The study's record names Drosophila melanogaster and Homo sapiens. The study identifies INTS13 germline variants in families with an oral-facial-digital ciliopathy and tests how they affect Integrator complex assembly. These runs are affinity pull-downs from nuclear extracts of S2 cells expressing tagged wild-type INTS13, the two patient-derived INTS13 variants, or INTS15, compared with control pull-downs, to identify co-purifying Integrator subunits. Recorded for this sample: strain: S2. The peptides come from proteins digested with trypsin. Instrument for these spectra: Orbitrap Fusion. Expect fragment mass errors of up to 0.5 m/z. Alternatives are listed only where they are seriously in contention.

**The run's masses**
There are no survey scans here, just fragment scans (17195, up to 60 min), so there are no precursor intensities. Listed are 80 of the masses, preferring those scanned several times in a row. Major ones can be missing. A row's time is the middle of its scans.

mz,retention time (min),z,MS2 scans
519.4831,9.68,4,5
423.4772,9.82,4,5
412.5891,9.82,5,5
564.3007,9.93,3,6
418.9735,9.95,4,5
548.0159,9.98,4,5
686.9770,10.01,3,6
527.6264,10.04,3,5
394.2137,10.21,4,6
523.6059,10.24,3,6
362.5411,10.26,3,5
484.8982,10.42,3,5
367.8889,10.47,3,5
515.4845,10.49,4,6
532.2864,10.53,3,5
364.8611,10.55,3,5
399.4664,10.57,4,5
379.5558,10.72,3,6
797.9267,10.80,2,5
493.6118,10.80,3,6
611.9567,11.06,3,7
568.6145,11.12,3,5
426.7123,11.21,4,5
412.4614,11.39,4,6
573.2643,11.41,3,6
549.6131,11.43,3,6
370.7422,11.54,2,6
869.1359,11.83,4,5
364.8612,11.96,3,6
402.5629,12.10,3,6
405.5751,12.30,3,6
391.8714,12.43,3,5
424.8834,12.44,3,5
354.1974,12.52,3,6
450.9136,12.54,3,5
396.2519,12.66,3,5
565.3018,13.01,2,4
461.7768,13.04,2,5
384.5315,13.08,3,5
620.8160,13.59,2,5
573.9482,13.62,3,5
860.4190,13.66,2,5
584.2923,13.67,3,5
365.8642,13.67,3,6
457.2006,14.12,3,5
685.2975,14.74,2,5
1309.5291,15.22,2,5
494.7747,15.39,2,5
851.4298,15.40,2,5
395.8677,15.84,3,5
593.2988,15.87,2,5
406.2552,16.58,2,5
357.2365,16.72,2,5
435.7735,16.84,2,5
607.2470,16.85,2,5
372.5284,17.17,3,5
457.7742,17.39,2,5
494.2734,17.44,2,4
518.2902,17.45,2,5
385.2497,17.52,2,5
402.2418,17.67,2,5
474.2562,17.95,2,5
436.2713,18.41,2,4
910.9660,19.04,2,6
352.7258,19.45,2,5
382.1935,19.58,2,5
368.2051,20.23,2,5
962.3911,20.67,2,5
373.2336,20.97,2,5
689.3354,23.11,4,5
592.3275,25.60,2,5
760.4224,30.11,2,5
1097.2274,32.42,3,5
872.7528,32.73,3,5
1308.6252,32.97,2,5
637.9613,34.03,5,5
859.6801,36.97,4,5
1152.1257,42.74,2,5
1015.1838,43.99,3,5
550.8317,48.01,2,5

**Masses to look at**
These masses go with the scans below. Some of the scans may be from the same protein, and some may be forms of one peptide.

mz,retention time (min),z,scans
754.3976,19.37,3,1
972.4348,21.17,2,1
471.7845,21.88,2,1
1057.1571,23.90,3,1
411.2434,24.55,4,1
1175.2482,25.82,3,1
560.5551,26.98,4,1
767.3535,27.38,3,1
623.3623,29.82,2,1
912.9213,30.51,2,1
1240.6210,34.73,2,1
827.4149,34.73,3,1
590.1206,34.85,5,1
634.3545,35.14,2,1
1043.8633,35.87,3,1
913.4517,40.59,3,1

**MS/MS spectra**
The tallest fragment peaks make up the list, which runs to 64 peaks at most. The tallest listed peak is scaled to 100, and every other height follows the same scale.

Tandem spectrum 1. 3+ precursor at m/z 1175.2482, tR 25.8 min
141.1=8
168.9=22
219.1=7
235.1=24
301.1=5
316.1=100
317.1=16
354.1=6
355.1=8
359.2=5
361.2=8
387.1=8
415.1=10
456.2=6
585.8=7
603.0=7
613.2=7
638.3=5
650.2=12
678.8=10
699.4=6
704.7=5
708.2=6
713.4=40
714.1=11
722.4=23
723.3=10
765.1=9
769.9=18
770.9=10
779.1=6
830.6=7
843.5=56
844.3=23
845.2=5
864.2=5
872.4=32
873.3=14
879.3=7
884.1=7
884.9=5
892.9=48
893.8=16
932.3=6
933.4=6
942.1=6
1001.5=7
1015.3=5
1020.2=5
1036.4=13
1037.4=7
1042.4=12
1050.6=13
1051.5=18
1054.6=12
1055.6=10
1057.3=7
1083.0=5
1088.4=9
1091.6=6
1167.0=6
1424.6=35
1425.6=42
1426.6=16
Plausible peptides: unknown

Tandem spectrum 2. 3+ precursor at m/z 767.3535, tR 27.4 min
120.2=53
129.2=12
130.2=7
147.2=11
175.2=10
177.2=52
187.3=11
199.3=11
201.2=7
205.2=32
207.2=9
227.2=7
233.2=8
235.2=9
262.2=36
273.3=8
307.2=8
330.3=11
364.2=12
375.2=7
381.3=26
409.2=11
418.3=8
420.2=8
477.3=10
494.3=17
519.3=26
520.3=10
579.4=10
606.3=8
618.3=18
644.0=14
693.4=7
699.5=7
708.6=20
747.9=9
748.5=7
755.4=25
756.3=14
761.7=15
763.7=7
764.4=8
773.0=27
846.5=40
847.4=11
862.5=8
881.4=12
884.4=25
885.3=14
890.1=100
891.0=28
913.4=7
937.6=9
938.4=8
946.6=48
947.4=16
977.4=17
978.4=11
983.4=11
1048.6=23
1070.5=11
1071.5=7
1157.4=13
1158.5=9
Plausible peptides:
  GFGFLSFEEESSVEHVTNER (secure)
Ion assignments: 120.2 is immonium F, 175.2 is y1, 177.2 is a2, 205.2 is b2 or b4 2+, 262.2 is b3, 409.2 is b4, 418.3 is y3, 494.3 is a5, 519.3 is y4, 520.3 is y4 13C, 579.4 is y10 2+, 618.3 is y5, 644.0 is y11 2+, 748.5 is y19 3+, 755.4 is y6, 761.7 is p-H2O 3+, 773.0 is y13 2+, 846.5 is y14 2+, 884.4 is y7, 890.1 is y15 2+, 937.6 is y16-H2O 2+, 946.6 is y16 2+, 983.4 is y8, 1048.6 is y18 2+, 1070.5 is y9, 1071.5 is y9 13C, 1157.4 is y10, 1158.5 is y10 13C

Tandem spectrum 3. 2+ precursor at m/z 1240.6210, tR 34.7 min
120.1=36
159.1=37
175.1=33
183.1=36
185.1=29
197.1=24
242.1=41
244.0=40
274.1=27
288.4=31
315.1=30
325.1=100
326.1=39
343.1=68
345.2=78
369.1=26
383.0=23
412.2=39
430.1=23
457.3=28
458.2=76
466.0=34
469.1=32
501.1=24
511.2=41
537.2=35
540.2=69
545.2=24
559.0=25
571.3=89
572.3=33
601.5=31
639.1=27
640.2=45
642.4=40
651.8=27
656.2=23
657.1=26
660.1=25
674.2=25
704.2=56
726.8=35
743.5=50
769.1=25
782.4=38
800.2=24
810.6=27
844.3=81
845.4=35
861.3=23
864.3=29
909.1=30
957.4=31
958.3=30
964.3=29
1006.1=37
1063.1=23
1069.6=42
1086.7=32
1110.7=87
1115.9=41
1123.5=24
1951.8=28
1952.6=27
Plausible peptides:
  AAVTWGAQDYSDEELTTALLAVR (secure)
Ion assignments: 159.1 is immonium W, 175.1 is y1, 242.1 is b3, 274.1 is y2, 315.1 is a4, 325.1 is b4-H2O, 343.1 is b4, 345.2 is y3, 458.2 is y4, 501.1 is a5, 511.2 is b5-H2O, 571.3 is y5, 572.3 is y5 13C, 639.1 is b7-H2O, 642.4 is y6, 657.1 is b7, 743.5 is y7, 844.3 is y8, 845.4 is y8 13C, 957.4 is y9, 1069.6 is y19 2+, 1086.7 is y10, 1951.8 is y18, 1952.6 is y18 13C

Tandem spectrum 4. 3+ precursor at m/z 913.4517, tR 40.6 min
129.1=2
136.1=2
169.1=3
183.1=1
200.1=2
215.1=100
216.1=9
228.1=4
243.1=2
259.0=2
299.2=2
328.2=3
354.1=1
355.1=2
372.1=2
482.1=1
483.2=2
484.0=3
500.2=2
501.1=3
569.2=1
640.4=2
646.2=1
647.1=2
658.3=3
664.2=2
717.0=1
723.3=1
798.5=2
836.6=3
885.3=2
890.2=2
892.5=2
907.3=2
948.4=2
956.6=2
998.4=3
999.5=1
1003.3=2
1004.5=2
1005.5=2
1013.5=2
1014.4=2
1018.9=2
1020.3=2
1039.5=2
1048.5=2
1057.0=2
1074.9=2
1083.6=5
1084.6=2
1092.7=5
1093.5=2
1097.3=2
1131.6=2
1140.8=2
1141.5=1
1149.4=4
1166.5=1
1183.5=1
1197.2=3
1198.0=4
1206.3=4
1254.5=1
Plausible peptides:
  QNEEYKDLYDEVKEELSALNIPV (secure)
Ion assignments: 136.1 is immonium Y, 215.1 is y2, 328.2 is y3, 355.1 is b3-NH3, 372.1 is b3, 483.2 is b4-H2O, 484.0 is b4-NH3, 501.1 is b4, 664.2 is b5, 1020.3 is b8, 1083.6 is b18-H2O 2+, 1092.7 is b18 2+, 1206.3 is b20 2+

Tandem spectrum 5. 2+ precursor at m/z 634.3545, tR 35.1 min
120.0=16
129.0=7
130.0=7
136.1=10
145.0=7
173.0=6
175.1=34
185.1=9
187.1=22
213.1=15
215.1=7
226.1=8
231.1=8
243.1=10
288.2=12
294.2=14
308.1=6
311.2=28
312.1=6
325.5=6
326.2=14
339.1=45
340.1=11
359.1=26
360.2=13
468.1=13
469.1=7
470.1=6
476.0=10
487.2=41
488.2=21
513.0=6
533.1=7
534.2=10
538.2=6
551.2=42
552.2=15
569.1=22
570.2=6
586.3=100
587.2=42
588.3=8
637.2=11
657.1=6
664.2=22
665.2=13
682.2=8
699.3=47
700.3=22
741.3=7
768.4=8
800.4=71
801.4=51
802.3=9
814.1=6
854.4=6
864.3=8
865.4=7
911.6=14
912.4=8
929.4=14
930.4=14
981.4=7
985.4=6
Plausible peptides:
  [Gln->pyro-Glu]-QNLETIVQAIR (secure)
Ion assignments: 175.1 is y1, 226.1 is b2, 288.2 is y2, 311.2 is a3, 339.1 is b3, 359.1 is y3, 468.1 is b4, 487.2 is y4, 551.2 is b5-H2O, 552.2 is b5-H2O 13C, 569.1 is b5, 570.2 is b5 13C, 586.3 is y5, 587.2 is y5 13C, 664.2 is b6-H2O, 682.2 is b6, 699.3 is y6, 700.3 is y6 13C, 800.4 is y7, 929.4 is y8

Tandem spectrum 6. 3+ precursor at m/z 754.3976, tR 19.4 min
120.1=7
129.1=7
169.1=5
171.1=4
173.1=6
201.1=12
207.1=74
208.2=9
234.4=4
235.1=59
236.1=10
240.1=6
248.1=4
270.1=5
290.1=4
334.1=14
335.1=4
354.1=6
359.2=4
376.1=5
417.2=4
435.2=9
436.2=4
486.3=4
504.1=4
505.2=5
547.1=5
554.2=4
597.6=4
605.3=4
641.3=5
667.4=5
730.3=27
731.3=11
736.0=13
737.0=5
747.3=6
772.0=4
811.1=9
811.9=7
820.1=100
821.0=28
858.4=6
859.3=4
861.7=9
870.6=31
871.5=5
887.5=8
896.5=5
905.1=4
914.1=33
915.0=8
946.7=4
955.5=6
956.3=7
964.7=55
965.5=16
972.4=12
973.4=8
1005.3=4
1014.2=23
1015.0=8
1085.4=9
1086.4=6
Plausible peptides:
  SFVTSTPAANSLINKPQEQTK (secure)
Ion assignments: 120.1 is immonium F, 129.1 is y1-H2O, 207.1 is a2, 235.1 is b2, 248.1 is y2, 334.1 is b3, 359.2 is y3-NH3, 376.1 is y3, 417.2 is b4-H2O, 435.2 is b4, 436.2 is b4 13C, 504.1 is b5-H2O, 505.2 is y4, 605.3 is b6-H2O, 730.3 is y6, 731.3 is y6 13C, 736.0 is y13 2+, 811.1 is y15-H2O 2+, 820.1 is y15 2+, 858.4 is y7, 870.6 is y16 2+, 914.1 is y17 2+, 964.7 is y18 2+, 972.4 is y8, 973.4 is y8 13C, 1014.2 is y19 2+, 1085.4 is y9, 1086.4 is y9 13C

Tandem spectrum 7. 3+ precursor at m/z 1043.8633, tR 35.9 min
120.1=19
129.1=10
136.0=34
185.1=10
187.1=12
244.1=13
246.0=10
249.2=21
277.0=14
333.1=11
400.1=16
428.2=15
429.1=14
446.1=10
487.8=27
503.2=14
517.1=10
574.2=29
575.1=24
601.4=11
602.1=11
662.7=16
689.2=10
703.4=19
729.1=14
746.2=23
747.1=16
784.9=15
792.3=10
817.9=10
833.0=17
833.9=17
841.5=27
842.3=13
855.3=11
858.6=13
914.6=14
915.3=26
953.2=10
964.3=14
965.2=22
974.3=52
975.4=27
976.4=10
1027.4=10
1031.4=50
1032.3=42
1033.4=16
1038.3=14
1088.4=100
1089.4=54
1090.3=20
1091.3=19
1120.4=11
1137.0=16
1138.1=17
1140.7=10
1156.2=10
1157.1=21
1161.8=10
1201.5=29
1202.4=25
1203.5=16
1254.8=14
Plausible peptides:
  YIDANTIVHINPC[Carbamidomethyl]GLFVIGGPMGDAGLTGR with an M+1 precursor (secure)
Ion assignments: 136.0 is immonium Y, 277.0 is b2, 333.1 is y3, 428.2 is y4-H2O, 446.1 is y4, 487.8 is y10 2+, 503.2 is y5, 574.2 is y6, 601.4 is y13 2+, 689.2 is y7, 746.2 is y8, 784.9 is b14 2+, 841.5 is b15 2+, 915.3 is b16 2+, 964.3 is b17 2+, 974.3 is y10, 975.4 is y10 13C, 1027.4 is b9, 1031.4 is y11, 1088.4 is y12, 1089.4 is y12 13C, 1201.5 is y13, 1202.4 is y13 13C

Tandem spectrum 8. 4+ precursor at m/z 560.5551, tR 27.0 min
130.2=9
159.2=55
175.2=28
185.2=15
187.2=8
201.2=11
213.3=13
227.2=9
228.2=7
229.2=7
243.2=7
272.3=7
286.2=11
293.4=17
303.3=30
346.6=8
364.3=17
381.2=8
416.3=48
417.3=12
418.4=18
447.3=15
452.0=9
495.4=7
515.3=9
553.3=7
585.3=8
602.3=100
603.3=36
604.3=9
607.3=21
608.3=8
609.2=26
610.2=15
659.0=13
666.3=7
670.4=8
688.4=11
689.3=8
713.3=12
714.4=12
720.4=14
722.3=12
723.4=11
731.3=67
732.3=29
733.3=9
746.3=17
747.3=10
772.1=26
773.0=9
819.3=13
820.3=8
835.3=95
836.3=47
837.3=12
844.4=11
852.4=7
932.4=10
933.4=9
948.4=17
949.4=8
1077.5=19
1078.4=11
Plausible peptides:
  VLVQQEPEVLDHWLQLHR (secure)
Ion assignments: 159.2 is immonium W, 175.2 is y1, 185.2 is a2, 213.3 is b2 or y3 2+, 495.4 is y7 2+, 553.3 is y4, 609.2 is y9 2+, 659.0 is y10 2+, 666.3 is y5, 772.1 is y12 2+, 844.4 is b14 2+, 852.4 is y6

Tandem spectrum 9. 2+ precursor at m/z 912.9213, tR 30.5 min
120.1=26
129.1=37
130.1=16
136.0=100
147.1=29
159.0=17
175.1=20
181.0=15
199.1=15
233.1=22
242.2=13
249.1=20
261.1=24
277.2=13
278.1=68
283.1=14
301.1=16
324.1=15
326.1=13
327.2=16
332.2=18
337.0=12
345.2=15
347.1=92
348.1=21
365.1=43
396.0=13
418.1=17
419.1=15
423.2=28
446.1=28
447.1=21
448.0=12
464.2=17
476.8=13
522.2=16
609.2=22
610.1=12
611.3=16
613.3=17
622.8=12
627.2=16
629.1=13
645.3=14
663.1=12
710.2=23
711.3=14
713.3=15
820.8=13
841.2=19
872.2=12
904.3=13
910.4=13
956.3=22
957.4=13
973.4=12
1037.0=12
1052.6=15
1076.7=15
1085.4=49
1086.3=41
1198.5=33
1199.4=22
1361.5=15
Plausible peptides:
  YNSVYIEDMTSVFEK (secure)
Ion assignments: 120.1 is immonium F, 129.1 is y1-H2O, 147.1 is y1, 261.1 is b2-NH3, 278.1 is b2, 337.0 is a3, 347.1 is b3-H2O, 365.1 is b3, 423.2 is y3, 446.1 is b4-H2O, 464.2 is b4, 522.2 is y4, 609.2 is b5-H2O or y5, 627.2 is b5, 710.2 is y6, 841.2 is y7, 956.3 is y8, 957.4 is y8 13C, 1085.4 is y9, 1086.3 is y9 13C, 1198.5 is y10, 1361.5 is y11

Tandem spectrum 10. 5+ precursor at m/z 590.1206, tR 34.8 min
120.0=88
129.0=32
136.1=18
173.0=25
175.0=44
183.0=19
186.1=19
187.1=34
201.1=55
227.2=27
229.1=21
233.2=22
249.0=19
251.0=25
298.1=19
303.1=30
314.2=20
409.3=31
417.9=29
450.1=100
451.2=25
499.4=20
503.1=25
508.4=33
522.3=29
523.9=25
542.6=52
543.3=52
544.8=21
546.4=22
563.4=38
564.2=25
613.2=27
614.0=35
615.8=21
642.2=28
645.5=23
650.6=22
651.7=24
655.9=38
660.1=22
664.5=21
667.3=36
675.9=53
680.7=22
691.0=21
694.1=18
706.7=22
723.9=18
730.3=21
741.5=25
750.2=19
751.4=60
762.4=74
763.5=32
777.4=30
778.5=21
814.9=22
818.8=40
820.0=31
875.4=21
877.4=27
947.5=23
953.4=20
Plausible peptides:
  DLHQAC[Carbamidomethyl]IDHFTGQLLLHAVTLIFKR (secure)
Ion assignments: 120.0 is immonium F, 175.0 is y1, 201.1 is a2, 229.1 is b2, 303.1 is y2, 450.1 is y3, 451.2 is y3 13C, 563.4 is y4, 655.9 is y11 2+, 667.3 is b17 3+, 762.4 is b13 2+, 777.4 is y6, 818.8 is b14 2+, 875.4 is b15 2+, 947.5 is y8, 953.4 is b8

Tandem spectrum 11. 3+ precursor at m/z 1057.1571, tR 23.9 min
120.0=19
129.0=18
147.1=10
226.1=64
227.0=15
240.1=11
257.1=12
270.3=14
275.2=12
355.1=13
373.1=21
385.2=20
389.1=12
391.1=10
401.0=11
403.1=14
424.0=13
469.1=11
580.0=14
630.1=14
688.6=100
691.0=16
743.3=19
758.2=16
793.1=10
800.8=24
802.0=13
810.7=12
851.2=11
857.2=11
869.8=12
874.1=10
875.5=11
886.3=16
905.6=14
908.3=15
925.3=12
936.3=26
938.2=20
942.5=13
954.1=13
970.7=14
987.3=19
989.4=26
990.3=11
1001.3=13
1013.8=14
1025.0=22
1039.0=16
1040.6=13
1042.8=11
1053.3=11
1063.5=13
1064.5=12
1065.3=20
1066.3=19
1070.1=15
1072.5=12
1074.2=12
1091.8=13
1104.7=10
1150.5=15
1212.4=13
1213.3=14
Plausible peptides:
  REEFENMEFIDEPQPQYTQQQVQQK (secure)
Ion assignments: 120.0 is immonium F, 275.2 is y2, 403.1 is y3 or b6 2+, 630.1 is y5, 688.6 is y11 2+, 758.2 is y6, 800.8 is y13 2+, 886.3 is y7, 936.3 is b7, 987.3 is y8, 1001.3 is b16-H2O 2+, 1065.3 is b8, 1091.8 is b17 2+, 1150.5 is y9, 1212.4 is b9

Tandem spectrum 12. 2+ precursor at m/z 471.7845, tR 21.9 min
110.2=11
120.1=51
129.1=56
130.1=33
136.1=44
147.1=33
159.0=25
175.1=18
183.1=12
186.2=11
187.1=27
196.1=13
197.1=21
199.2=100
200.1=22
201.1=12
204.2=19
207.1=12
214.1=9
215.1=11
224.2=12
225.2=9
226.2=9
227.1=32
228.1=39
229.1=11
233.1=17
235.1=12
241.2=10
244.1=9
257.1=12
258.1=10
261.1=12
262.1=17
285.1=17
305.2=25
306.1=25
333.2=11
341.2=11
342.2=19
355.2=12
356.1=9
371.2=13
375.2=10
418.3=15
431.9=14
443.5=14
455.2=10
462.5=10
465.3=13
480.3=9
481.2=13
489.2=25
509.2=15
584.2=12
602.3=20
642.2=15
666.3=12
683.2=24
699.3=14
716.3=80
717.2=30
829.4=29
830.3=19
Plausible peptides:
  LLNLNLDK (secure)
Ion assignments: 147.1 is y1, 199.2 is a2, 227.1 is b2, 244.1 is y2-H2O, 262.1 is y2, 341.2 is b3, 375.2 is y3, 489.2 is y4, 602.3 is y5, 699.3 is y6-NH3, 716.3 is y6, 717.2 is y6 13C, 829.4 is y7, 830.3 is y7 13C

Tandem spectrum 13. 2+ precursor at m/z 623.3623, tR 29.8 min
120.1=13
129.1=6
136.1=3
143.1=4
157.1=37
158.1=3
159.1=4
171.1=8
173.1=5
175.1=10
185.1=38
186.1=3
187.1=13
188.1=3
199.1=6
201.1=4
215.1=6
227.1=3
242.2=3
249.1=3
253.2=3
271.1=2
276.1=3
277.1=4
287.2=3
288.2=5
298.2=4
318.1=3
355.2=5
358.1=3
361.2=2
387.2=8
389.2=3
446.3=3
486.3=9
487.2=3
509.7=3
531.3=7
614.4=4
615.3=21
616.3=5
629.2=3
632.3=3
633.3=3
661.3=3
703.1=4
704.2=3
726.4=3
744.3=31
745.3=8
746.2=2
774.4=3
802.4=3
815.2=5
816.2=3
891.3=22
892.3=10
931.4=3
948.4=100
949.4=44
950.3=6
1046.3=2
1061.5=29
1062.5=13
Plausible peptides:
  ALIGFEEVVLR (secure)
Ion assignments: 120.1 is immonium F, 157.1 is a2, 175.1 is y1, 185.1 is b2, 271.1 is y2-NH3, 288.2 is y2, 298.2 is b3, 355.2 is b4, 387.2 is y3, 446.3 is y7 2+, 486.3 is y4, 487.2 is y4 13C, 531.3 is y9 2+, 615.3 is y5, 616.3 is y5 13C, 726.4 is y6-H2O, 744.3 is y6, 745.3 is y6 13C, 891.3 is y7, 892.3 is y7 13C, 931.4 is y8-NH3, 948.4 is y8, 949.4 is y8 13C, 1061.5 is y9, 1062.5 is y9 13C

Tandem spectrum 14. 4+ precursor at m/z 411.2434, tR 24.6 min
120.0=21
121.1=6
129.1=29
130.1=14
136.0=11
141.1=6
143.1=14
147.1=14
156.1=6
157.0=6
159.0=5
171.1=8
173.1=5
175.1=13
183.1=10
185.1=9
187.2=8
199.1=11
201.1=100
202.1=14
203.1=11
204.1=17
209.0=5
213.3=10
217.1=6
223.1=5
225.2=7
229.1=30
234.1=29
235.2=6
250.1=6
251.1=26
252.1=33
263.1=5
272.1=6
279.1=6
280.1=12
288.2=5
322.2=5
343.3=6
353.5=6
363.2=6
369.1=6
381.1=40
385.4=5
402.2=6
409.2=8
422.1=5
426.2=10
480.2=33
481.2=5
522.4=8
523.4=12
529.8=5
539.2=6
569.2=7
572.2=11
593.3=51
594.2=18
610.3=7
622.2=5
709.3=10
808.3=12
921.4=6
Plausible peptides:
  AGIASLAHLVVAIHNR (secure)
Ion assignments: 129.1 is b2, 175.1 is y1, 272.1 is y2-NH3, 426.2 is y3, 529.8 is y9 2+, 539.2 is y4, 593.3 is y5-NH3, 594.2 is y5-NH3 13C, 610.3 is y5, 709.3 is y6, 808.3 is y7, 921.4 is y8

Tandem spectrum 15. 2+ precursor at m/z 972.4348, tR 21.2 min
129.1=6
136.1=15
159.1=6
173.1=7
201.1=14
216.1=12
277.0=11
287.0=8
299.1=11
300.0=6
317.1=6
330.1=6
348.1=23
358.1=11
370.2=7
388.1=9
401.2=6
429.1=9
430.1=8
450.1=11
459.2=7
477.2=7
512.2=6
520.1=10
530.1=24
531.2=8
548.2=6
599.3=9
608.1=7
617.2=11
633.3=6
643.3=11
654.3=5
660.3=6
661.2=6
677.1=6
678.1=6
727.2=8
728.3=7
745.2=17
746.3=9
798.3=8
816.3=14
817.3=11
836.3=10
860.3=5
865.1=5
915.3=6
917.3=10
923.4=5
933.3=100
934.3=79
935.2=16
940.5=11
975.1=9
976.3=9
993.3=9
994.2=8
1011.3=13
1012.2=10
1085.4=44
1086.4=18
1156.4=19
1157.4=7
Plausible peptides:
  SAYGNDSSTQPPYATSQAV (probable)
Ion assignments: 136.1 is immonium Y, 159.1 is b2, 299.1 is y3-H2O, 317.1 is y3, 608.1 is b6, 677.1 is b7-H2O, 678.1 is b7-NH3, 836.3 is y8, 915.3 is y9-H2O, 933.3 is y9, 993.3 is b10-H2O, 1011.3 is b10, 1012.2 is b10 13C

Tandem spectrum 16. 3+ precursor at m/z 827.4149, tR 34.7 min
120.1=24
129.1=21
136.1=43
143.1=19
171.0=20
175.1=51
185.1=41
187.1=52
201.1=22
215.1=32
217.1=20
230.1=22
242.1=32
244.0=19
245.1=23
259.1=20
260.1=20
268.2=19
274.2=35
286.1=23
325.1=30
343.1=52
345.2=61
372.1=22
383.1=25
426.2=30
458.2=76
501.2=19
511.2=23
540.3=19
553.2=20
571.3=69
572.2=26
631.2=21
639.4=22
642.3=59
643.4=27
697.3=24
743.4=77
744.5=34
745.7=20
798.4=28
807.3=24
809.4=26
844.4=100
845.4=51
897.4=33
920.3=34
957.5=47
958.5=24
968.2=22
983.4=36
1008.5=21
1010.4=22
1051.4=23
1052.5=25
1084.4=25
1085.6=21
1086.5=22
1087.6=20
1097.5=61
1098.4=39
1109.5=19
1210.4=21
The same neutral mass as scan 3, in a different charge state and at about the same time. The peaks in common include that scan's y3, y4, y5, y6, y7, y8, y9 and y10.
Plausible peptides:
  AAVTWGAQDYSDEELTTALLAVR (secure)
Ion assignments: 136.1 is immonium Y, 143.1 is b2, 175.1 is y1, 242.1 is b3, 274.2 is y2, 286.1 is y5 2+, 325.1 is b4-H2O, 343.1 is b4, 345.2 is y3, 372.1 is y7 2+, 458.2 is y4, 501.2 is a5, 511.2 is b5-H2O, 553.2 is y5-H2O, 571.3 is y5, 572.2 is y5 13C, 639.4 is b7-H2O, 642.3 is y6, 643.4 is y6 13C, 743.4 is y7, 744.5 is y7 13C, 844.4 is y8, 845.4 is y8 13C, 920.3 is b17 2+, 957.5 is y9, 958.5 is y9 13C, 1086.5 is y10

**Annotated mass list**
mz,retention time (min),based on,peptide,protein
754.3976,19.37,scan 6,SFVTSTPAANSLINKPQEQTK,Nup358
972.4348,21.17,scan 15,SAYGNDSSTQPPYATSQAV,Hrb27C
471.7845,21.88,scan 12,LLNLNLDK,"Uncharacterized protein, isoform A (Q9VXW9)"
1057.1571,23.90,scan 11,REEFENMEFIDEPQPQYTQQQVQQK,Taf7
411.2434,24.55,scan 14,AGIASLAHLVVAIHNR,"Uncharacterized protein, isoform A (Q9VXW9)"
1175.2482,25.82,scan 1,unknown,-
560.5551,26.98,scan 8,VLVQQEPEVLDHWLQLHR,"Uncharacterized protein, isoform A (Q9VXW9)"
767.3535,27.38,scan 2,GFGFLSFEEESSVEHVTNER,Hrb27C
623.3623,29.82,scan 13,ALIGFEEVVLR,"Uncharacterized protein, isoform A (Q9VXW9)"
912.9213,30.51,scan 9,YNSVYIEDMTSVFEK,Synd
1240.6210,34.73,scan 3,AAVTWGAQDYSDEELTTALLAVR,Nup358
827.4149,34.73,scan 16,AAVTWGAQDYSDEELTTALLAVR,Nup358
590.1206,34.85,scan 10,DLHQAC[Carbamidomethyl]IDHFTGQLLLHAVTLIFKR,Nup358
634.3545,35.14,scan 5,[Gln->pyro-Glu]-QNLETIVQAIR,crp
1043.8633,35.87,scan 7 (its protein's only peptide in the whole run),YIDANTIVHINPC[Carbamidomethyl]GLFVIGGPMGDAGLTGR with an M+1 precursor,Sams (rests on one peptide)
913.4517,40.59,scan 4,QNEEYKDLYDEVKEELSALNIPV,NHP2

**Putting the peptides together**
- Scans 2 and 15: 2 peptides of Heterogeneous nuclear ribonucleoprotein 27C (Hrb27C, P48809). These scans cover residues 138-157 and 403-421 of its 421 residues.
- Scans 3, 6, 10 and 16: 3 peptides of E3 SUMO-protein ligase RanBP2 (Nup358, A0A0B4K7J2). These scans cover residues 294-318, 1470-1490 and 1697-1719 of its 2718 residues.
- Scans 8, 12, 13 and 14: 4 peptides of Uncharacterized protein, isoform A (Dmel\CG5877, Q9VXW9). These scans cover residues 178-203, 365-375 and 841-856 of its 984 residues.